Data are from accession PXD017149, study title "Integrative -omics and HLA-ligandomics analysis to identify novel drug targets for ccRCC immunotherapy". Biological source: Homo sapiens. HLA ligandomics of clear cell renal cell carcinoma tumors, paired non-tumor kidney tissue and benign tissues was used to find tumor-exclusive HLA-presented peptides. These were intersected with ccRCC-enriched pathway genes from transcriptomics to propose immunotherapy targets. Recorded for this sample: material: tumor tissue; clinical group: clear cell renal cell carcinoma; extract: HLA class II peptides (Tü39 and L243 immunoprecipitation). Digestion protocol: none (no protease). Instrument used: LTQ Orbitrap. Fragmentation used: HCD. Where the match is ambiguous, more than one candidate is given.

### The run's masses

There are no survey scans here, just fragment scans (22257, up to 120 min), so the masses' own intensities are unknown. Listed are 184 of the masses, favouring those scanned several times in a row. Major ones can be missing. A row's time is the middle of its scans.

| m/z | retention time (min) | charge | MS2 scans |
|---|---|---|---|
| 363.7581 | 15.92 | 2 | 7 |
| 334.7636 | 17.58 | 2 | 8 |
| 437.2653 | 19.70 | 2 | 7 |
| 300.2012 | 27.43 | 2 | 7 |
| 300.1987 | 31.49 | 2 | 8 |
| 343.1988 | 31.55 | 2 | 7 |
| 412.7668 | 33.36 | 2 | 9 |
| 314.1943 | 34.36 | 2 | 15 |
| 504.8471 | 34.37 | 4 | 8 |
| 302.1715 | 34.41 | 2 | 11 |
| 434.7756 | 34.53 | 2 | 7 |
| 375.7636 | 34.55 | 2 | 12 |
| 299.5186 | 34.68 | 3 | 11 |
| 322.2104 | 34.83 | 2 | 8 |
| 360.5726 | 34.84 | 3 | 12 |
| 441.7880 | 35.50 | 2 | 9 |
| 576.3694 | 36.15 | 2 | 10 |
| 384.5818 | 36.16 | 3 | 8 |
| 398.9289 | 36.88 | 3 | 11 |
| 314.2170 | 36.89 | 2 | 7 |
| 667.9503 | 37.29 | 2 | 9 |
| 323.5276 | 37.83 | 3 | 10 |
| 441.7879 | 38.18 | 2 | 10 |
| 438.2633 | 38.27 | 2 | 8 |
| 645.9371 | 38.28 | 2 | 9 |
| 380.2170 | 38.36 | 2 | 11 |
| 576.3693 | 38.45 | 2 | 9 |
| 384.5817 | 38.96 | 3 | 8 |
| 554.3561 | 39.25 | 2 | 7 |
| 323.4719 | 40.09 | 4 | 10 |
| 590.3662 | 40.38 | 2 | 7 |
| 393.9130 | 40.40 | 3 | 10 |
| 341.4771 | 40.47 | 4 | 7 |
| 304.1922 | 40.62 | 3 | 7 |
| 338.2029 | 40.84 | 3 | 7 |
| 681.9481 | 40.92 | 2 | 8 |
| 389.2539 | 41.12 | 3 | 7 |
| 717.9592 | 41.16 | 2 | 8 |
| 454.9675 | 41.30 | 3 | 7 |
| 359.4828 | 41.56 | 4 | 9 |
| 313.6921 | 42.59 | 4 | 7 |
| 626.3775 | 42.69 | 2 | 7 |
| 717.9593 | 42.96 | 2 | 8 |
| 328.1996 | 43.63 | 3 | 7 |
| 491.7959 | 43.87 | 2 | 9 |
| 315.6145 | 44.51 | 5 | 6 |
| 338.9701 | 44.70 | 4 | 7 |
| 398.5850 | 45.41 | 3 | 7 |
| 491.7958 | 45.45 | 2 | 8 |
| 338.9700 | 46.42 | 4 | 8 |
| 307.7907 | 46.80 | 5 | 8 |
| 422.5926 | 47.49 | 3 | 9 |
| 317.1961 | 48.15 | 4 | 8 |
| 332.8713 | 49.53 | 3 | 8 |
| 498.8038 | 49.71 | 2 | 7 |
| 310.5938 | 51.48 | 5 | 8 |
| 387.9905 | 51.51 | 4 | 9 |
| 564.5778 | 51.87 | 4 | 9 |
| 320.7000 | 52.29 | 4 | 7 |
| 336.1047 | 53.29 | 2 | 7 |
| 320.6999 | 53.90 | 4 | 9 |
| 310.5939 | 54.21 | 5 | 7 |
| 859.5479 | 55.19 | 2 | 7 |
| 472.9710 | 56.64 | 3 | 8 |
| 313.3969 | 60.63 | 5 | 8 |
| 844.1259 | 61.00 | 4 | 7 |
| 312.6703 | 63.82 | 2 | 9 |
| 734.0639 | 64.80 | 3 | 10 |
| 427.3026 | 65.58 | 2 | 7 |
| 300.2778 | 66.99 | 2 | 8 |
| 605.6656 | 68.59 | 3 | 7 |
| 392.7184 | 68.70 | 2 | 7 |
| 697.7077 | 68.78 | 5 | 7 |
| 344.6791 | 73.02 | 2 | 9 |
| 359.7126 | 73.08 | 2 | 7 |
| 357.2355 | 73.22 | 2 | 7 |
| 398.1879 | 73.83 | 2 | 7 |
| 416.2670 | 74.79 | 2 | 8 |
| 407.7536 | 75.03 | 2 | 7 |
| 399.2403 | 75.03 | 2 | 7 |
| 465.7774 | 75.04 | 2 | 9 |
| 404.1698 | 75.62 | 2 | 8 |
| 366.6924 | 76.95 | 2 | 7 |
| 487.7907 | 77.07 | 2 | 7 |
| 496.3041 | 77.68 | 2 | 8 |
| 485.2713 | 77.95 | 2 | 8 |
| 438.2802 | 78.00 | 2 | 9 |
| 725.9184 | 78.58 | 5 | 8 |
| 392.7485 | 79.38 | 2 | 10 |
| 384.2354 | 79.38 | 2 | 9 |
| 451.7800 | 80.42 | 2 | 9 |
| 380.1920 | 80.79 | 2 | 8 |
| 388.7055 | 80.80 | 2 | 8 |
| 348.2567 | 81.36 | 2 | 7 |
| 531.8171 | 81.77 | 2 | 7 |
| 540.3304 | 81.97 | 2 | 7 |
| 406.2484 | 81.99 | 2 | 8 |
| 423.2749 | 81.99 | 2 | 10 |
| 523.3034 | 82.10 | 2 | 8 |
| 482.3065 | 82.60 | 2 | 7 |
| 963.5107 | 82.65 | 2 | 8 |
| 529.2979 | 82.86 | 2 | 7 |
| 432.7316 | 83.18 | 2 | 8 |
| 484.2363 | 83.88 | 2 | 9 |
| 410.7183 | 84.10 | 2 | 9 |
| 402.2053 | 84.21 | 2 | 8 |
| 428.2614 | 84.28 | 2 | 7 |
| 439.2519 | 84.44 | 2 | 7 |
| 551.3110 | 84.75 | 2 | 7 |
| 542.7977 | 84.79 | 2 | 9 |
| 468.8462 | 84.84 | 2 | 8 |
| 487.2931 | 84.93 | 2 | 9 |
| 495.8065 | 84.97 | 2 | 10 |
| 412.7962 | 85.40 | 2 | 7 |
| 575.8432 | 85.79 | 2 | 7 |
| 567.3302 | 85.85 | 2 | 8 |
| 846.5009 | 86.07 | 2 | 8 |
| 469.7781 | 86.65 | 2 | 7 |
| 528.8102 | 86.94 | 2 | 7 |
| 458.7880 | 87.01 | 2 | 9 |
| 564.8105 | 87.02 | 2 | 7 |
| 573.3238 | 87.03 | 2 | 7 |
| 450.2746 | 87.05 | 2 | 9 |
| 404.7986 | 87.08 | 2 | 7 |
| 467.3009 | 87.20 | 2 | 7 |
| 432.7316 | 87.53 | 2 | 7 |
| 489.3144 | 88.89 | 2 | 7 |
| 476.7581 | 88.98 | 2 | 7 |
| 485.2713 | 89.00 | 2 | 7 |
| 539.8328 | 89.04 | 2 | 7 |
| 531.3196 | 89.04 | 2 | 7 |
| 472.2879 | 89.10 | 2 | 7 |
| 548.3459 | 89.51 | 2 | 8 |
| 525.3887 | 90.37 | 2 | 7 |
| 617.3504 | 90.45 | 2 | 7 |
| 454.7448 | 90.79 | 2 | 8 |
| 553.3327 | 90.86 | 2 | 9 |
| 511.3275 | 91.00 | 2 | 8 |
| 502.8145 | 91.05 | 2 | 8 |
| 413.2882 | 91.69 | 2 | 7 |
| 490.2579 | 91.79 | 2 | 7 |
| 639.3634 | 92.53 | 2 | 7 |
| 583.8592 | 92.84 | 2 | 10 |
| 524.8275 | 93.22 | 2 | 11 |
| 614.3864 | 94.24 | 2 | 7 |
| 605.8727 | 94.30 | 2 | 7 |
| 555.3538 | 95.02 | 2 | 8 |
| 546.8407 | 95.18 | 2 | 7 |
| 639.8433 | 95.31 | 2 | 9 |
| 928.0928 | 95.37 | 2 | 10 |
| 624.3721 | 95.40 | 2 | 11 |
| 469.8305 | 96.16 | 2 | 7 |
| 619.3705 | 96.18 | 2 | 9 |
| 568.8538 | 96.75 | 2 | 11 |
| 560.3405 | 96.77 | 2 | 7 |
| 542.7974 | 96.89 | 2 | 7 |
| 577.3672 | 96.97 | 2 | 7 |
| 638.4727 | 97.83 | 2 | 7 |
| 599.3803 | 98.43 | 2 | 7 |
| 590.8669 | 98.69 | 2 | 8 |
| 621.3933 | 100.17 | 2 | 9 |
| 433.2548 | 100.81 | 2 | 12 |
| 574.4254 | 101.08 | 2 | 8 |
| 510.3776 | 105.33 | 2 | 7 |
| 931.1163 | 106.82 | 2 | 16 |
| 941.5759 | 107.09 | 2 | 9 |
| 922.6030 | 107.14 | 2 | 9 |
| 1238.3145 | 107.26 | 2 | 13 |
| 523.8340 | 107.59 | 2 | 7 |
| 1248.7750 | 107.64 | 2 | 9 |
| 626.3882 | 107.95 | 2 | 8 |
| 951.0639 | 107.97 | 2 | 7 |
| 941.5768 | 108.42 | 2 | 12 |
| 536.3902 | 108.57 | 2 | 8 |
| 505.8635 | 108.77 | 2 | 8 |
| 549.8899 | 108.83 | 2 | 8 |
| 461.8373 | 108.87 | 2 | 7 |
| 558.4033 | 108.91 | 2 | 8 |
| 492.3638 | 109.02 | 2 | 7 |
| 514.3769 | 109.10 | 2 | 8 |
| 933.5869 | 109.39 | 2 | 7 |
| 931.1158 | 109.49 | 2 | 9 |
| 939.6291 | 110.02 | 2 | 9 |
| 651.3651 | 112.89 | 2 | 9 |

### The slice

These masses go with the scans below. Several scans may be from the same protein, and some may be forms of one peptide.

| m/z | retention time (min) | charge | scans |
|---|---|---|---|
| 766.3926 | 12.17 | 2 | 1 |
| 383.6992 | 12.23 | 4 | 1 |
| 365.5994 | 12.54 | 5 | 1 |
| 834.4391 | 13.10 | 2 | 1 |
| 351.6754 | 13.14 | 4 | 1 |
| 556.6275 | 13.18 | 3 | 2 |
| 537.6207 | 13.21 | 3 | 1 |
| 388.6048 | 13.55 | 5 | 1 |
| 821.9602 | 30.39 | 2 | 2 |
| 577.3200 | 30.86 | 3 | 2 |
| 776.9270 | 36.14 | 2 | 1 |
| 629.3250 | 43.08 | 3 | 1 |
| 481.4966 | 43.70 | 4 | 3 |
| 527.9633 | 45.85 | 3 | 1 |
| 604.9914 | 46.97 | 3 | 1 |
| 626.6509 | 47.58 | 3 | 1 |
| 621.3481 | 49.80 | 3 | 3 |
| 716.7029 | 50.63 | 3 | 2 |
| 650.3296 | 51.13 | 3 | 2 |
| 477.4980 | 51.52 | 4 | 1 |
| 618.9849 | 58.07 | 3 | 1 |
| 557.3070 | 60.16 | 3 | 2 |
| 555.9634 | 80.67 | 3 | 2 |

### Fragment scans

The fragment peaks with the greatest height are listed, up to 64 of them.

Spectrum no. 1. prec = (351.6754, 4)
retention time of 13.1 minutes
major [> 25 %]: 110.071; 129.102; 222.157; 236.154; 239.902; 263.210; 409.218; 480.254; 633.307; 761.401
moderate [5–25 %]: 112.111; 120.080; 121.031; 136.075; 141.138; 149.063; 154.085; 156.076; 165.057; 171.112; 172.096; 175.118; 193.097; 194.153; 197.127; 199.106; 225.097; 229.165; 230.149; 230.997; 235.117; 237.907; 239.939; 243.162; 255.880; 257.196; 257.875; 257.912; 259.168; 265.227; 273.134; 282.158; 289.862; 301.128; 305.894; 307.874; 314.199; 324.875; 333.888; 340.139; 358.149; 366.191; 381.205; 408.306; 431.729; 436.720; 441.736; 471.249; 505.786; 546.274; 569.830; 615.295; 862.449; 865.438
Assignments: 110.071 = imm(H), 120.080 = imm(F), 136.075 = imm(Y), 175.118 = y1, 358.149 = internal GYH, 366.191 = y9 3+, 381.205 = y6 2+, 409.218 = y3, 431.729 = y7 2+, 471.249 = y8-H2O 2+, 480.254 = y8 2+, 546.274 = y4, 633.307 = y5, 761.401 = y6, 862.449 = y7
Assignment: SGYHPTKSHSFR
Estimated confidence: 0.99

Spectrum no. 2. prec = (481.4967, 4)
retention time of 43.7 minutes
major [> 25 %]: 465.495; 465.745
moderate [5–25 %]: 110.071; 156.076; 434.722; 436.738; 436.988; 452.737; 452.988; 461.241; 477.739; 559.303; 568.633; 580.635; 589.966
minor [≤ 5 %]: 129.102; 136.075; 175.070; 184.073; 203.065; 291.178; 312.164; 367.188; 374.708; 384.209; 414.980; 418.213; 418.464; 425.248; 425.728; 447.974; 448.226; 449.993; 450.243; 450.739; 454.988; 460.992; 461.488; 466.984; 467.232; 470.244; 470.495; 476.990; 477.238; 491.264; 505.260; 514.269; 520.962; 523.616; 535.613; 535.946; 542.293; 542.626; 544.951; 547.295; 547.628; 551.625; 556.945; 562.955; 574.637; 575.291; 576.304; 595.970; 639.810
Assignments: 110.071 = imm(H), 136.075 = imm(Y), 156.076 = y1, 175.070 = a2, 203.065 = b2, 291.178 = y5 2+, 312.164 = y3, 367.188 = b6 2+, 384.209 = y7 2+, 425.248 = y4, 452.737 = y15 4+, 452.988 = y15 4+ 13C, 465.495 = precursor-CH4SO 4+, 465.745 = precursor-CH4SO 4+ 13C, 476.990 = precursor-H2O 4+, 477.238 = precursor-NH3 4+, 505.260 = b8 2+, 514.269 = y9 2+, 556.945 = b14 3+, 589.966 = b15 3+
Assignment: DSARFRYLM[Oxidation]GERLGVH
Estimated confidence: 0.99

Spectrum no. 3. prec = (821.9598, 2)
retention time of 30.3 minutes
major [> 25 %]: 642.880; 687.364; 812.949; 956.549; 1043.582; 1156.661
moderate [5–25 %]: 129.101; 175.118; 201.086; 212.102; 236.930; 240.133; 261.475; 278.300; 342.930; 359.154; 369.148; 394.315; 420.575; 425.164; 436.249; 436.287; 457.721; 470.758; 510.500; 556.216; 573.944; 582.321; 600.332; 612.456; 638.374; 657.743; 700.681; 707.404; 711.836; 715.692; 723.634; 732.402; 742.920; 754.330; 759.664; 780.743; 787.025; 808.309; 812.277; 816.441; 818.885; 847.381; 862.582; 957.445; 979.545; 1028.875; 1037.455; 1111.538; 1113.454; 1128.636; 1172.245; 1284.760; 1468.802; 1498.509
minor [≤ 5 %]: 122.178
Assignments: 175.118 = y1, 201.086 = internal AE, 212.102 = b3-H2O, 359.154 = b4, 582.321 = b6-H2O, 600.332 = b6, 642.880 = y12 2+, 687.364 = b7, 707.404 = y13 2+, 742.920 = y14 2+, 812.949 = precursor-H2O 2+, 956.549 = y9, 1043.582 = y10, 1156.661 = y11, 1284.760 = y12, 1468.802 = b15
Assignment: GTAEKLSPKAATLAER
Estimated confidence: 0.90

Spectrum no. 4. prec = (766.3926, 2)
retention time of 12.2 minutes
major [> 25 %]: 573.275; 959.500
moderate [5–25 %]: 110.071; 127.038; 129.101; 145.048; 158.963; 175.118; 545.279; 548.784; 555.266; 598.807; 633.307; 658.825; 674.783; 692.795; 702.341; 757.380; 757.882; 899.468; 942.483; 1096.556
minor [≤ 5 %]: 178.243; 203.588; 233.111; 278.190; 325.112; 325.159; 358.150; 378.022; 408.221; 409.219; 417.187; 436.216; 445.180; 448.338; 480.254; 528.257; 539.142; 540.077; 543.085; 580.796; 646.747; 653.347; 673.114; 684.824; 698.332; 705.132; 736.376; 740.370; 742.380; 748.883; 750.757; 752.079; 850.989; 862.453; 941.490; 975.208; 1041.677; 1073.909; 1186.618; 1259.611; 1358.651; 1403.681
Compared with scan 1, this peptide measures about 128.10 Da heavier. The peaks in common include that scan's y1, y3, y5, y7 and y8 2+.
Assignments: 110.071 = imm(H), 175.118 = y1, 358.150 = internal GYH, 408.221 = a4, 409.219 = y3, 436.216 = b4, 445.180 = internal SGYH, 480.254 = y8 2+, 528.257 = y4-H2O, 545.279 = a5, 548.784 = y9 2+, 555.266 = b5-H2O, 573.275 = b5, 633.307 = y5, 658.825 = y11 2+, 702.341 = y12 2+, 757.380 = precursor-H2O 2+, 757.882 = precursor-H2O 2+ 13C, 862.453 = y7, 899.468 = b8, 941.490 = y8-H2O, 959.500 = y8, 1096.556 = y9, 1259.611 = y10, 1403.681 = y12
Assignment: KSGYHPTKSHSFR
Estimated confidence: 0.99

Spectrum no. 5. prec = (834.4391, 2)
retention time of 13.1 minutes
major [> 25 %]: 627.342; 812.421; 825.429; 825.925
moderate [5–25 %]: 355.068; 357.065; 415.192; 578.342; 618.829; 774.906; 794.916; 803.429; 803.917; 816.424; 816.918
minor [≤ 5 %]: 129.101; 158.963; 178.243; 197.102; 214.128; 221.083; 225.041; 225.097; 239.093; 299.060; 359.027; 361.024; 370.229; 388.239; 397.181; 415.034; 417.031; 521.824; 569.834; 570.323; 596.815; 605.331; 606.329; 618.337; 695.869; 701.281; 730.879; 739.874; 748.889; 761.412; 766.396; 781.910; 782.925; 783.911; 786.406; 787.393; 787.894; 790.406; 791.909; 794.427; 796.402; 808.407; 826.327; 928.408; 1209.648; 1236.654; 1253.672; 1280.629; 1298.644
Assignments: 197.102 = b2-NH3, 214.128 = b2, 225.097 = internal HS, 370.229 = b3, 397.181 = y4-H2O, 415.192 = y4, 569.834 = b10 2+, 618.337 = b11-H2O 2+, 618.829 = b11-NH3 2+, 627.342 = b11 2+, 695.869 = b12 2+, 701.281 = y7, 730.879 = b13-NH3 2+, 766.396 = b14-NH3 2+, 774.906 = b14 2+, 825.429 = precursor-H2O 2+, 825.925 = precursor-NH3 2+, 928.408 = y9, 1236.654 = b11-NH3, 1253.672 = b11, 1280.629 = y12-H2O, 1298.644 = y12
Assignment: GRRTLRVQGNDHSAT
Estimated confidence: 0.99

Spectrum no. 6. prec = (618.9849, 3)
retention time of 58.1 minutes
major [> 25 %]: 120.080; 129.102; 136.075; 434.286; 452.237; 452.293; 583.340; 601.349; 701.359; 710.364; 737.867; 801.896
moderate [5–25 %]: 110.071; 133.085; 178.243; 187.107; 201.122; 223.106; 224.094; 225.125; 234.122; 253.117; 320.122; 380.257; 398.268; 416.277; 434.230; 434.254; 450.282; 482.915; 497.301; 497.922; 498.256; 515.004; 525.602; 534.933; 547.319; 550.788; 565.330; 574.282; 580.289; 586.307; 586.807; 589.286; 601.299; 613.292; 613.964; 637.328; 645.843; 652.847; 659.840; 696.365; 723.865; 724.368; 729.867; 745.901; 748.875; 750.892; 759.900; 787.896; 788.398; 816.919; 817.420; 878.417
Assignments: 110.071 = imm(H), 120.080 = imm(F), 136.075 = imm(Y), 187.107 = a2, 223.106 = y2, 320.122 = y3-NH3, 550.788 = b9 2+, 586.307 = b10 2+, 586.807 = b10 2+ 13C, 659.840 = b11 2+, 701.359 = b12-H2O 2+, 710.364 = b12 2+, 750.892 = b13-H2O 2+, 759.900 = b13 2+, 816.919 = b14 2+, 817.420 = b14 2+ 13C
Assignment: DVKKLYHSEAFTVNFG
Estimated confidence: 0.90

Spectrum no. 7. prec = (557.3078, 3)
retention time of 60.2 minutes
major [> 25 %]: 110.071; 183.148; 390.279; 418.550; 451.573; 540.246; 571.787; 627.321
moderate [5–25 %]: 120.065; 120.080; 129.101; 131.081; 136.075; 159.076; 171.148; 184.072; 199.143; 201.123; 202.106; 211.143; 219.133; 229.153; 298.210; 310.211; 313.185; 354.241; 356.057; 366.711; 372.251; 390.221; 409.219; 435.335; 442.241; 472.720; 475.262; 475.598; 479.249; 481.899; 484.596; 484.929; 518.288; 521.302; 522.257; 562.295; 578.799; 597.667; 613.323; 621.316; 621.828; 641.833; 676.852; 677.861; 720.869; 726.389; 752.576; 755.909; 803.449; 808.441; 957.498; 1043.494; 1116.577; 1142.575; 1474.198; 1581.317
Assignments: 110.071 = imm(H), 120.065 = y1, 183.148 = a2, 201.123 = y2-H2O, 211.143 = b2, 219.133 = y2, 298.210 = internal VVV, 310.211 = b3, 366.711 = b6 2+, 562.295 = internal PEHVV, 627.321 = b11 2+, 676.852 = b12 2+, 726.389 = b13 2+, 803.449 = b7, 1116.577 = b10
Assignment: PLVWVHASPEHVVVT
Estimated confidence: 0.99

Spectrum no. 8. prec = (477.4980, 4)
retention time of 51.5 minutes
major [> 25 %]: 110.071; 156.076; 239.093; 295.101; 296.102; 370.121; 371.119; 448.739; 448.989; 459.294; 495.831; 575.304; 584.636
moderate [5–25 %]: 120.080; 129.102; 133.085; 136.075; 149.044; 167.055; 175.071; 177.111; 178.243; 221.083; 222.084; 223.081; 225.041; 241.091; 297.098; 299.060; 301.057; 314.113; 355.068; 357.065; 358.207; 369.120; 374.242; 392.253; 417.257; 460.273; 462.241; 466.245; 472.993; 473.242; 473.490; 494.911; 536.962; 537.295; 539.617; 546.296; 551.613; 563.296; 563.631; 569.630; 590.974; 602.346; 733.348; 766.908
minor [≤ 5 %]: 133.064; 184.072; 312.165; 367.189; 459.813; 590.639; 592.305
Against scan 2, this peptide measures about 15.99 Da lighter. Shared peaks include scan 2's b6 2+, y1 and y3. Moved by the same mass, divided by the ion's charge: scan 2's b14 3+ to 551.613, b15 3+ to 584.636, y15 4+ to 448.739.
Assignments: 110.071 = imm(H), 120.080 = imm(F), 136.075 = imm(Y), 156.076 = y1, 175.071 = a2, 312.165 = y3, 367.189 = b6 2+, 448.739 = y15 4+, 448.989 = y15 4+ 13C, 460.273 = internal RFR, 462.241 = internal SARF, 472.993 = precursor-H2O 4+, 473.242 = precursor-NH3 4+, 473.490 = precursor-NH3 4+ 13C, 494.911 = b12 3+, 551.613 = b14 3+, 584.636 = b15 3+
Assignment: DSARFRYLMGERLGVH
Estimated confidence: 0.90

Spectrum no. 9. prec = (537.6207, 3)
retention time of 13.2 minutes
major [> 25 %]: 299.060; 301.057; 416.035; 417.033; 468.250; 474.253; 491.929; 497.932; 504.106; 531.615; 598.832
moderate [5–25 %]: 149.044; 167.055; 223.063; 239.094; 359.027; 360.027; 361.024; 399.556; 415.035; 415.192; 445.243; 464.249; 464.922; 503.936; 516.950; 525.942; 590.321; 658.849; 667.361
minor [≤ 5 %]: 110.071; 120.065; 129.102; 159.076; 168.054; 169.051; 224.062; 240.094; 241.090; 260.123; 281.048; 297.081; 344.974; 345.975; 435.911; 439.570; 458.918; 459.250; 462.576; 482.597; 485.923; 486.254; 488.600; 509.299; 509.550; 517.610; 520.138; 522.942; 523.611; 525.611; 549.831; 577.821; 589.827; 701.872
Relative to scan 5, this peptide measures about 57.02 Da lighter. Shared peaks include that scan's y4. Moved by the same mass, divided by the ion's charge: scan 5's b11 2+ to 598.832 (b10 2+ here), b12 2+ to 667.361 (b11 2+ here).
Assignments: 110.071 = imm(H), 120.065 = y1, 260.123 = y3-H2O, 415.192 = y4, 531.615 = precursor-H2O 3+, 589.827 = b10-H2O 2+, 590.321 = b10-NH3 2+, 598.832 = b10 2+, 658.849 = b11-NH3 2+, 667.361 = b11 2+, 701.872 = b12-H2O 2+
Assignment: RRTLRVQGNDHSAT
Estimated confidence: 0.55
Close rivals: another sequence or form, 0.45

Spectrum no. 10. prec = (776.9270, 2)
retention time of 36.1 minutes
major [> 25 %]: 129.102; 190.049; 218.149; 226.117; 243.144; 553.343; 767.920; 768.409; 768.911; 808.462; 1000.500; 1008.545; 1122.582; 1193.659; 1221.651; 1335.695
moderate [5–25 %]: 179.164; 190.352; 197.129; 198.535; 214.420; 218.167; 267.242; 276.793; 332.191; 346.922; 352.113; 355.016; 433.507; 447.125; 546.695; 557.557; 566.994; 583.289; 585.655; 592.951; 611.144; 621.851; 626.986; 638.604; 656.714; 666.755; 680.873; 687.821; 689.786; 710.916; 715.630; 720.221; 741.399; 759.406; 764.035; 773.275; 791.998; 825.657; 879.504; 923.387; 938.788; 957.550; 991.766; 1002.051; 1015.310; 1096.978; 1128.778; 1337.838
Assignments: 218.149 = y2, 332.191 = y3, 553.343 = b5, 767.920 = precursor-H2O 2+, 768.409 = precursor-NH3 2+, 768.911 = precursor-NH3 2+ 13C, 808.462 = b8, 879.504 = b9, 1000.500 = y10, 1008.545 = b10, 1122.582 = b11, 1193.659 = a12, 1221.651 = b12, 1335.695 = b13
Assignment: RPSLVPASAENVNKA
Estimated confidence: 0.99

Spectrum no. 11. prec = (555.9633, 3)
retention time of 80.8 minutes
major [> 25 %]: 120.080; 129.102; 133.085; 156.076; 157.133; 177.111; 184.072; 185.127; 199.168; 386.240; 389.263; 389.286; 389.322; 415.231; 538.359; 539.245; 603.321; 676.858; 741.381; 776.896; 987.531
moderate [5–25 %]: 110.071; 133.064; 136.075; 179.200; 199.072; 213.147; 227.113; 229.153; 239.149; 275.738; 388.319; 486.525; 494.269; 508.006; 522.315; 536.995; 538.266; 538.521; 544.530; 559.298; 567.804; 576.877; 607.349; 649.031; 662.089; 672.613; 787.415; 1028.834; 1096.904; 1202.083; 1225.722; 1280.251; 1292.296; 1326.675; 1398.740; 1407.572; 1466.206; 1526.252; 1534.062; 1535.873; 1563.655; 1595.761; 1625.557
Assignments: 110.071 = imm(H), 120.080 = imm(F), 136.075 = imm(Y), 156.076 = y1, 157.133 = a2, 185.127 = b2, 227.113 = y2, 494.269 = y8 2+, 567.804 = y9 2+, 603.321 = y10 2+, 676.858 = y11 2+, 741.381 = y12 2+, 776.896 = y13 2+, 787.415 = y6, 987.531 = y8, 1326.675 = b11
Assignment: LAEFAFSLYRQLAH
Estimated confidence: 0.99

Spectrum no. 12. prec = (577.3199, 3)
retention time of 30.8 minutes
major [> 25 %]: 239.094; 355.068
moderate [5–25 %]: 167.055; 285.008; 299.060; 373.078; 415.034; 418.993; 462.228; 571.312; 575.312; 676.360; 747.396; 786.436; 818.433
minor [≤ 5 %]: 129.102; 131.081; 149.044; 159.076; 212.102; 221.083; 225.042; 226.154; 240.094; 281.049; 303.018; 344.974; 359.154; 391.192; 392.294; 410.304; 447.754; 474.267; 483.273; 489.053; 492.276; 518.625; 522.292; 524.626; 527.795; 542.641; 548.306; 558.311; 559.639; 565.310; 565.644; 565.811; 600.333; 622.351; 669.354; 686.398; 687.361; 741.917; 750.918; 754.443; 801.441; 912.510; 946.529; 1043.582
Against scan 3, the neutral mass is about 87.03 Da heavier. Recurring here: scan 3's b4, b6 and b7. Moved by the same mass, divided by the ion's charge: scan 3's y9 to 1043.582 (y10 here), y12 2+ to 686.398 (y13 2+ here), y13 2+ to 750.918 (y14 2+ here), y14 2+ to 786.436 (y15 2+ here).
Assignments: 131.081 = a2, 159.076 = b2, 212.102 = b3-H2O, 359.154 = b4, 391.192 = y3, 447.754 = b9-H2O 2+, 462.228 = y4, 483.273 = b10-H2O 2+, 492.276 = b10 2+, 522.292 = y10 2+, 524.626 = y15 3+, 527.795 = b11 2+, 558.311 = y16 3+, 565.811 = y11 2+, 571.312 = precursor-H2O 3+, 575.312 = y5, 600.333 = b6, 622.351 = y12 2+, 669.354 = b7-H2O, 676.360 = y6, 686.398 = y13 2+, 687.361 = b7, 741.917 = y14-H2O 2+, 747.396 = y7, 750.918 = y14 2+, 786.436 = y15 2+, 818.433 = y8, 912.510 = b9, 946.529 = y9, 1043.582 = y10
Assignment: GTAEKLSPKAATLAERS
Estimated confidence: 0.99

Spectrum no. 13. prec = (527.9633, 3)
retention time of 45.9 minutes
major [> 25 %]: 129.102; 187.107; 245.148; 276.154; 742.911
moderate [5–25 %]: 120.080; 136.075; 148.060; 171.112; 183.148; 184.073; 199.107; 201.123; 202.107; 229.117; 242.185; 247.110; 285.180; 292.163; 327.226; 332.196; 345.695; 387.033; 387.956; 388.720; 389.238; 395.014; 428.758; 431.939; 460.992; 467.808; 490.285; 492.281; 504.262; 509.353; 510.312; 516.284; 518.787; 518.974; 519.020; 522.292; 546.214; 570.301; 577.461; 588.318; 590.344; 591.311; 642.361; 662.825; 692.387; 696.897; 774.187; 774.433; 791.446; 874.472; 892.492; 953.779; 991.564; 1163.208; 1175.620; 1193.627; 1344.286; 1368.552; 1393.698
Assignments: 136.075 = imm(Y), 148.060 = y1, 171.112 = a2, 199.107 = b2, 276.154 = y2, 345.695 = b6 2+, 389.238 = y3, 490.285 = y4, 492.281 = internal TYKV, 588.318 = b11-H2O 2+, 591.311 = b5, 692.387 = y12 2+, 742.911 = y13 2+, 791.446 = precursor 2+, 892.492 = y8, 991.564 = y9, 1175.620 = b11-H2O, 1193.627 = b11
Assignment: PTTYKVTSTLTIKE
Estimated confidence: 0.99

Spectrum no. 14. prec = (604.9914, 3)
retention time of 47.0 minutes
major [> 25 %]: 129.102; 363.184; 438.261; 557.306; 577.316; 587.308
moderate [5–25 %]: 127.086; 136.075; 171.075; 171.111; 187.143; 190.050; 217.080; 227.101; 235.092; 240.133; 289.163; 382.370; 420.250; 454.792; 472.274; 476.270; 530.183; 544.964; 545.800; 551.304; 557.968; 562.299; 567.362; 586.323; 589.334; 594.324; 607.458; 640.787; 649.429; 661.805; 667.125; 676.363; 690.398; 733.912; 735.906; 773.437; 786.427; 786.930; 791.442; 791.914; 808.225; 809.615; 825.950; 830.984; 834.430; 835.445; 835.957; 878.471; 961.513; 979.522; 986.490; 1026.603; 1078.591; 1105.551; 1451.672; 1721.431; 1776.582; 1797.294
Assignments: 136.075 = imm(Y), 217.080 = y2-H2O, 235.092 = y2, 289.163 = y5 2+, 363.184 = y3, 472.274 = internal TIKE, 476.270 = y4, 577.316 = y5, 676.363 = y12-H2O 2+, 690.398 = y6, 735.906 = y13 2+, 773.437 = y7-H2O, 786.427 = y14 2+, 786.930 = y14 2+ 13C, 791.442 = y7, 825.950 = y15-H2O 2+, 834.430 = b8, 835.445 = b8 13C, 878.471 = y8, 961.513 = y9-H2O, 979.522 = y9, 1078.591 = y10, 1105.551 = b11-H2O
Assignment: SGPTTYKVTSTLTIKES
Estimated confidence: 0.99

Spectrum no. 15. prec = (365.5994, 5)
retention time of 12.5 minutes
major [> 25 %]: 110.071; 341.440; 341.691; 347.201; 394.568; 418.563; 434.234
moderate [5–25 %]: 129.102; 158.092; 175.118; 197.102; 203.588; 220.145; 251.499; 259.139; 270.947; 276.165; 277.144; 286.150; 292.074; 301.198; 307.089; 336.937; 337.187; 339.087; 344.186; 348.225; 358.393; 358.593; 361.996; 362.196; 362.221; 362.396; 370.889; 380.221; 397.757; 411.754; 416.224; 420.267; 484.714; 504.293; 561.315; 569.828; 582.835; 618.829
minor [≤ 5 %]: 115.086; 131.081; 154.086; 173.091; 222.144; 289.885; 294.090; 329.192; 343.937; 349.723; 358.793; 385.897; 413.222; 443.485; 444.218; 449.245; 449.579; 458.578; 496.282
Assignments: 110.071 = imm(H), 158.092 = y1-NH3, 173.091 = internal AT, 175.118 = y1, 197.102 = b2-NH3, 259.139 = y2-NH3, 276.165 = y2, 277.144 = y5-H2O 2+, 286.150 = y5 2+, 329.192 = y3-H2O, 347.201 = y3, 361.996 = precursor-H2O 5+, 362.196 = precursor-NH3 5+, 362.221 = b6-NH3 2+, 362.396 = precursor-NH3 5+ 13C, 380.221 = b10 3+, 411.754 = b7-NH3 2+, 416.224 = y4-H2O, 418.563 = b11 3+, 420.267 = b7 2+, 434.234 = y4, 484.714 = y9-NH3 2+, 504.293 = b9-NH3 2+, 561.315 = b10-NH3 2+, 569.828 = b10 2+, 618.829 = b11-NH3 2+
Assignment: GRRTLRVQGNDHSATR
Estimated confidence: 0.90

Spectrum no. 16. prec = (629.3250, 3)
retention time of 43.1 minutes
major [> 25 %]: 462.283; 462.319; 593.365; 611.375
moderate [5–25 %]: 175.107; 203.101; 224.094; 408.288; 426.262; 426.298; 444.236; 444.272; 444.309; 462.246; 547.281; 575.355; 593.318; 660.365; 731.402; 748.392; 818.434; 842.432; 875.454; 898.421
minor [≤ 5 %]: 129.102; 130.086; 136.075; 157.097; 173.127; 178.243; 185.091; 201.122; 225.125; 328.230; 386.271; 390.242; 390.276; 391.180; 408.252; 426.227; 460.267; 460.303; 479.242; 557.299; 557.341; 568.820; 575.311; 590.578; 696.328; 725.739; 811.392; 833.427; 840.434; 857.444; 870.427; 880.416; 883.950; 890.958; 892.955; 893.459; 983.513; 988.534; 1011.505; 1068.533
Assignments: 136.075 = imm(Y), 175.107 = a2, 185.091 = b2-H2O, 203.101 = b2, 391.180 = b4, 547.281 = b5, 660.365 = y6, 731.402 = y7, 748.392 = b14 2+, 811.392 = b7, 818.434 = y8, 833.427 = y16-H2O 2+, 840.434 = b16 2+, 842.432 = y16 2+, 857.444 = y9-H2O, 870.427 = a8, 875.454 = y9, 880.416 = b8-H2O, 883.950 = y17-H2O 2+, 890.958 = b17 2+, 892.955 = y17 2+, 898.421 = b8, 983.513 = a9, 988.534 = y10, 1011.505 = b9, 1068.533 = b10
Assignment: TTSTRTYSLGSALRPSTS
Estimated confidence: 0.99

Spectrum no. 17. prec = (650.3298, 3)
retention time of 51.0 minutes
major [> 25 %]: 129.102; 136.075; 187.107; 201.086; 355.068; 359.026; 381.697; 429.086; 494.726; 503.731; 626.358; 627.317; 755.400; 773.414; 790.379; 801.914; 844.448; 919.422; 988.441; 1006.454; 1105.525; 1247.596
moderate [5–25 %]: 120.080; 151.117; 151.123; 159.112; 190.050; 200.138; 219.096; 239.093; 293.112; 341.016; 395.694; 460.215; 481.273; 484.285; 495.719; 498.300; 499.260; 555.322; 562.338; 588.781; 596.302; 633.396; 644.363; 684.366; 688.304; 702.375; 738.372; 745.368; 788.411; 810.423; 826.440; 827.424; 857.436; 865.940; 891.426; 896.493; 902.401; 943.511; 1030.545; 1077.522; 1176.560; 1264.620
Assignments: 136.075 = imm(Y), 187.107 = a2, 200.138 = internal AK, 201.086 = y2-H2O, 219.096 = y2, 293.112 = internal YE, 395.694 = b6 2+, 460.215 = b7 2+, 484.285 = internal KNLQ, 494.726 = b8-H2O 2+, 499.260 = b4, 503.731 = b8 2+, 588.781 = b10 2+, 627.317 = b5, 684.366 = y6-H2O, 702.375 = y6, 745.368 = b13 2+, 755.400 = y7-H2O, 773.414 = y7, 790.379 = b6, 801.914 = b14 2+, 826.440 = y8-H2O, 827.424 = y8-NH3, 844.448 = y8, 865.940 = b15 2+, 891.426 = a7, 902.401 = b7-NH3, 919.422 = b7, 943.511 = y9, 988.441 = b8-H2O, 1006.454 = b8, 1030.545 = y10, 1077.522 = a9, 1105.525 = b9, 1176.560 = b10, 1247.596 = b11
Assignment: DVRQQYESVAAKNLQEA
Estimated confidence: 0.99

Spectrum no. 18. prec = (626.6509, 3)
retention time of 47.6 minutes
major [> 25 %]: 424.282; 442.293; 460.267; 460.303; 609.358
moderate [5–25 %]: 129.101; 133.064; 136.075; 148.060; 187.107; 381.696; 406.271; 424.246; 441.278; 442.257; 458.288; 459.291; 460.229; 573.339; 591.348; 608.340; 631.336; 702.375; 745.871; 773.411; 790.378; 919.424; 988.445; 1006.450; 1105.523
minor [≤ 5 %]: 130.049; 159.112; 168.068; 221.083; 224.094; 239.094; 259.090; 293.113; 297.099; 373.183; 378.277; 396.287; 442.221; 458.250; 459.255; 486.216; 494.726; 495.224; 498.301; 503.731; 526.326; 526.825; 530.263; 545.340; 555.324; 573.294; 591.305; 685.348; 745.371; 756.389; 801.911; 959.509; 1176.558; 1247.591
Relative to scan 17, the neutral mass is about 71.04 Da lighter. Shared peaks include scan 17's b7, b8, b8 2+, b9, b10, b11, b13 2+ and b14 2+. Moved by the same mass: that scan's y2 to 148.060 (y1 here), y6 to 631.336 (y5 here), y7 to 702.375 (y6 here), y8 to 773.411 (y7 here), y10 to 959.509 (y9 here).
Assignments: 130.049 = y1-H2O, 136.075 = imm(Y), 148.060 = y1, 187.107 = a2, 259.090 = y2-NH3, 486.216 = y4-NH3, 494.726 = b8-H2O 2+, 495.224 = b8-H2O 2+ 13C, 503.731 = b8 2+, 631.336 = y5, 685.348 = y6-NH3, 702.375 = y6, 745.371 = b13 2+, 756.389 = y7-NH3, 773.411 = y7, 790.378 = b6, 801.911 = b14 2+, 919.424 = b7, 959.509 = y9, 988.445 = b8-H2O, 1006.450 = b8, 1105.523 = b9, 1176.558 = b10, 1247.591 = b11
Assignment: DVRQQYESVAAKNLQE
Estimated confidence: 0.99

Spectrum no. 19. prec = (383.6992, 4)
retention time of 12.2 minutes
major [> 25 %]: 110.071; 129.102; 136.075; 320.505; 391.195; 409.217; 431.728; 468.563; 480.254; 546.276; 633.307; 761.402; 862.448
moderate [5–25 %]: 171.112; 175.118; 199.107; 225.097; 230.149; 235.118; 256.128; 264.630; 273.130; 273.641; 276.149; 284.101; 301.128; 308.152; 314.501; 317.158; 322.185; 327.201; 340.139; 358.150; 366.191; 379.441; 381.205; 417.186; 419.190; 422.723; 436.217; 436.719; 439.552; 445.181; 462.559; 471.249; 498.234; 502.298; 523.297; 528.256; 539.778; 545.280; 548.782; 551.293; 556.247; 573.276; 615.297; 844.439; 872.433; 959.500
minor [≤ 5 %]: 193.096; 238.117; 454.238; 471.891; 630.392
Same neutral mass as scan 4, at another charge and at about the same time. Recurring here: that scan's b5, y1, y3, y5, y7, y8, y8 2+ and y9 2+.
Assignments: 110.071 = imm(H), 136.075 = imm(Y), 175.118 = y1, 199.107 = b2-NH3, 225.097 = internal SH, 230.149 = internal TK, 235.118 = internal HP, 256.128 = b3-NH3, 273.130 = internal YH-CO, 273.641 = y4 2+, 301.128 = internal YH, 308.152 = y5-H2O 2+, 317.158 = y5 2+, 320.505 = y8 3+, 322.185 = y2, 327.201 = internal PTK, 358.150 = internal GYH, 366.191 = y9 3+, 379.441 = precursor-NH3 4+, 381.205 = y6 2+, 409.217 = y3, 419.190 = b4-NH3, 422.723 = y7-H2O 2+, 431.728 = y7 2+, 436.217 = b4, 439.552 = y11 3+, 445.181 = internal SGYH, 454.238 = internal TKSH, 468.563 = y12 3+, 471.249 = y8-H2O 2+, 480.254 = y8 2+, 539.778 = y9-H2O 2+, 545.280 = a5, 546.276 = y4, 548.782 = y9 2+, 551.293 = internal PTKSH, 556.247 = b5-NH3, 573.276 = b5, 615.297 = y5-H2O, 633.307 = y5, 761.402 = y6, 844.439 = y7-H2O, 862.448 = y7, 959.500 = y8
Assignment: KSGYHPTKSHSFR
Estimated confidence: 0.99

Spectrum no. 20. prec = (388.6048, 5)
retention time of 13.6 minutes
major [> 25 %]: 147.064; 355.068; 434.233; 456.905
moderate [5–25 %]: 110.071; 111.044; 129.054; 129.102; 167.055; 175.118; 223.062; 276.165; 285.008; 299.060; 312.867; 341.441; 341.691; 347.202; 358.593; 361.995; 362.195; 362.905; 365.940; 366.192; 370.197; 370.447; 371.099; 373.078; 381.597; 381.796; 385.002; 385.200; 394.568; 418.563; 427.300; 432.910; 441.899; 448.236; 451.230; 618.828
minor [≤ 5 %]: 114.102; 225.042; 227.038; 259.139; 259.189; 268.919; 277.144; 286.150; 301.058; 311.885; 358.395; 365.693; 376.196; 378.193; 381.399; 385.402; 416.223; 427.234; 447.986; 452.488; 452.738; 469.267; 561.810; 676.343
Against scan 15, the neutral mass is about 115.03 Da heavier. The peaks in common include scan 15's y1, y2, y3, y4 and y5 2+. Moved by the same mass, divided by the ion's charge: scan 15's b10 3+ to 418.563 (b11 3+ here), b11 3+ to 456.905 (b12 3+ here).
Assignments: 110.071 = imm(H), 175.118 = y1, 259.139 = y2-NH3, 276.165 = y2, 277.144 = y5-H2O 2+, 286.150 = y5 2+, 347.202 = y3, 385.002 = precursor-H2O 5+, 385.200 = precursor-NH3 5+, 385.402 = precursor-NH3 5+ 13C, 416.223 = y4-H2O, 418.563 = b11 3+, 434.233 = y4, 456.905 = b12 3+, 469.267 = b8-NH3 2+, 561.810 = b10-NH3 2+, 618.828 = b11-NH3 2+, 676.343 = b12-NH3 2+
Assignment: DGRRTLRVQGNDHSATR
Estimated confidence: 0.90

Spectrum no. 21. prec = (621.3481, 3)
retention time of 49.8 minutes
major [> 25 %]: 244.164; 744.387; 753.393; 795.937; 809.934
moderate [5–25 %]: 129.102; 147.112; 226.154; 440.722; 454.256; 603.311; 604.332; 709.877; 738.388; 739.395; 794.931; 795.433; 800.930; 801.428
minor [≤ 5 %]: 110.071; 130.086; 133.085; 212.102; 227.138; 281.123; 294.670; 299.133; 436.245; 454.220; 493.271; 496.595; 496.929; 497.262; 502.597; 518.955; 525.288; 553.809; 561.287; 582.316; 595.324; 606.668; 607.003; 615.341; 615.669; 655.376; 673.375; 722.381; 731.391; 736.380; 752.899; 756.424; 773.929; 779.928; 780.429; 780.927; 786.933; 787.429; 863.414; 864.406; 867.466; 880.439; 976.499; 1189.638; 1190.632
Assignments: 129.102 = y1-H2O, 130.086 = y1-NH3, 147.112 = y1, 212.102 = internal PN, 226.154 = y2-H2O, 227.138 = y2-NH3, 244.164 = y2, 281.123 = internal PNS-H2O, 294.670 = b4 2+, 299.133 = internal PNS, 440.722 = b6 2+, 497.262 = b7 2+, 553.809 = b8 2+, 595.324 = b9-H2O 2+, 604.332 = b9 2+, 615.341 = precursor-H2O 3+, 615.669 = precursor-NH3 3+, 655.376 = y6, 709.877 = b11 2+, 739.395 = y7-NH3, 744.387 = b12-H2O 2+, 753.393 = b12 2+, 756.424 = y7, 779.928 = y13 2+, 780.429 = y13 2+ 13C, 800.930 = b13-H2O 2+, 801.428 = b13-NH3 2+, 809.934 = b13 2+, 863.414 = b6-NH3, 864.406 = b6-NH3 13C, 880.439 = b6, 976.499 = b7-NH3, 1189.638 = b9-H2O, 1190.632 = b9-NH3
Assignment: FRQRYEILTPNSIPK
Estimated confidence: 0.99

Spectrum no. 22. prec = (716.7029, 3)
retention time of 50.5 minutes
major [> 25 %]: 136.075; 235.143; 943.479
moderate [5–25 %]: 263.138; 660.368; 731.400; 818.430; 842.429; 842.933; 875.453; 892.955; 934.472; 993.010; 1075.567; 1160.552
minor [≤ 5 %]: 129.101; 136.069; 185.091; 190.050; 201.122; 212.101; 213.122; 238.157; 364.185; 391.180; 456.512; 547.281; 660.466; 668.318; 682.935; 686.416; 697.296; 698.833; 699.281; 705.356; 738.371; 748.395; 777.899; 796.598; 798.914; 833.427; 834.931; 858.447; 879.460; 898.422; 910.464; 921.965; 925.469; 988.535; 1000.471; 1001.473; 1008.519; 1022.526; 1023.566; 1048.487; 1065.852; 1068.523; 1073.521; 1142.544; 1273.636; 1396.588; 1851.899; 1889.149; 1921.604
Against scan 16, this peptide measures about 262.13 Da heavier. Recurring here: that scan's y6, y7, y8, y9, y10, y16 2+ and y17 2+. Moved by the same mass, divided by the ion's charge: that scan's b7 to 1073.521 (b9 here), b8 to 1160.552 (b10 here), b9 to 1273.636 (b11 here), b14 2+ to 879.460 (b16 2+ here).
Assignments: 136.075 = imm(Y), 185.091 = internal PS, 201.122 = internal VT, 235.143 = a2, 263.138 = b2, 364.185 = b3, 391.180 = y4, 547.281 = y5, 660.368 = y6, 731.400 = y7, 748.395 = y14 2+, 798.914 = y15 2+, 818.430 = y8, 833.427 = y16-H2O 2+, 842.429 = y16 2+, 842.933 = y16 2+ 13C, 875.453 = y9, 879.460 = b16 2+, 892.955 = y17 2+, 910.464 = b8, 934.472 = y18-H2O 2+, 943.479 = y18 2+, 988.535 = y10, 993.010 = y19 2+, 1073.521 = b9, 1075.567 = y11, 1142.544 = b10-H2O, 1160.552 = b10, 1273.636 = b11
Assignment: YVTTSTRTYSLGSALRPSTS
Estimated confidence: 0.99

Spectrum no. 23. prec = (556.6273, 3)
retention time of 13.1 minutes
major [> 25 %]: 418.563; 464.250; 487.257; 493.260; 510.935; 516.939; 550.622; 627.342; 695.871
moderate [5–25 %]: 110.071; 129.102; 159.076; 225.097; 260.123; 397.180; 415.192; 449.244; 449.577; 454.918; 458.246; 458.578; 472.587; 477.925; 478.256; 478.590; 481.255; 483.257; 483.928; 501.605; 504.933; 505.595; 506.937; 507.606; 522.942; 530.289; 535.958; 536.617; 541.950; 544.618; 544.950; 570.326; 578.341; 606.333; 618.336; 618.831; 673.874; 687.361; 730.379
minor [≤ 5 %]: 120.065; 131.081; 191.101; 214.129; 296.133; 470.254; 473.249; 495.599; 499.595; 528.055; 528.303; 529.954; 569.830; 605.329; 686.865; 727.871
Same neutral mass as scan 5, at another charge and at about the same time. Shared peaks include that scan's b2, b10 2+, b11 2+, b12 2+ and y4.
Assignments: 110.071 = imm(H), 120.065 = y1, 191.101 = y2, 214.129 = b2, 260.123 = y3-H2O, 296.133 = internal HSA, 397.180 = y4-H2O, 415.192 = y4, 550.622 = precursor-H2O 3+, 569.830 = b10 2+, 618.336 = b11-H2O 2+, 618.831 = b11-NH3 2+, 627.342 = b11 2+, 686.865 = b12-H2O 2+, 687.361 = b12-NH3 2+, 695.871 = b12 2+, 727.871 = y13 2+, 730.379 = b13-H2O 2+
Assignment: GRRTLRVQGNDHSAT
Estimated confidence: 0.90

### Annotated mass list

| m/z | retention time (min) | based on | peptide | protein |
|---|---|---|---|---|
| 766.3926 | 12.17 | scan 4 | KSGYHPTKSHSFR | CFHR2 |
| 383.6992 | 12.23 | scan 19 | KSGYHPTKSHSFR | CFHR2 |
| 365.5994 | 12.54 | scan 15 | GRRTLRVQGNDHSATR | ITIH4 |
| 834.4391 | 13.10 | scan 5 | GRRTLRVQGNDHSAT | ITIH4 |
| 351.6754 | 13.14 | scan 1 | SGYHPTKSHSFR | CFHR2 |
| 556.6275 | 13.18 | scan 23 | GRRTLRVQGNDHSAT | ITIH4 |
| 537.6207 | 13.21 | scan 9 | RRTLRVQGNDHSAT (uncertain) | ITIH4, if the peptide is right |
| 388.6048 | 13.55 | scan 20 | DGRRTLRVQGNDHSATR | ITIH4 |
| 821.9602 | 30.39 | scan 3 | GTAEKLSPKAATLAER | SERPINH1 |
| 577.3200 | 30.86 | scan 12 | GTAEKLSPKAATLAERS | SERPINH1 |
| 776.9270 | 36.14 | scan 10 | RPSLVPASAENVNKA | ITIH4 |
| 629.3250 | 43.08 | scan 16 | TTSTRTYSLGSALRPSTS | VIM |
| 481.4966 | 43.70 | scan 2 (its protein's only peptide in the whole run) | DSARFRYLM[Oxidation]GERLGVH | LDHA (rests on one peptide) |
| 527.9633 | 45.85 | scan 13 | PTTYKVTSTLTIKE | IGHM (or a close relative) |
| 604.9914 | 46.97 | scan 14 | SGPTTYKVTSTLTIKES | IGHM (or a close relative) |
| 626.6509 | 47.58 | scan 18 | DVRQQYESVAAKNLQE | VIM |
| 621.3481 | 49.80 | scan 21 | FRQRYEILTPNSIPK | MYH9 |
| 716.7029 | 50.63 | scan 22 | YVTTSTRTYSLGSALRPSTS | VIM |
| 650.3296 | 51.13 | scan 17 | DVRQQYESVAAKNLQEA | VIM |
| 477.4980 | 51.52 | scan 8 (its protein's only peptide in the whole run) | DSARFRYLMGERLGVH | LDHA (rests on one peptide) |
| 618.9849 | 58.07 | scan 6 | DVKKLYHSEAFTVNFG | SERPINA1 |
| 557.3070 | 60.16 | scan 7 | PLVWVHASPEHVVVT | ITIH4 |
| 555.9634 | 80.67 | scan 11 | LAEFAFSLYRQLAH | SERPINA1 |

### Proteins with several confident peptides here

- Scans 1, 4 and 19: 2 peptides of Complement factor H-related protein 2 (CFHR2, P36980). These scans cover residues 242-254 of its 270 residues.
- Scans 3 and 12: 2 peptides of Serpin H1 (SERPINH1, P50454). These scans cover residues 31-47 of its 418 residues.
- Scans 5, 7, 10, 15, 20 and 23: 5 peptides of Inter-alpha-trypsin inhibitor heavy chain H4 (ITIH4, Q14624). These scans cover residues 323-337, 790-804 and 892-908 of its 930 residues. Scan 9 may belong here too.
- Scans 6 and 11: 2 peptides of Alpha-1-antitrypsin (SERPINA1, P01009). These scans cover residues 54-67 and 157-172 of its 418 residues.
- Scans 13 and 14: 2 peptides of Immunoglobulin heavy constant mu (IGHM, P01871). These scans cover residues 171-187 of its 474 residues. Each could also come from a close relative.
- Scans 16, 17, 18 and 22: 4 peptides of Vimentin (VIM, P08670). These scans cover residues 30-49 and 271-287 of its 466 residues.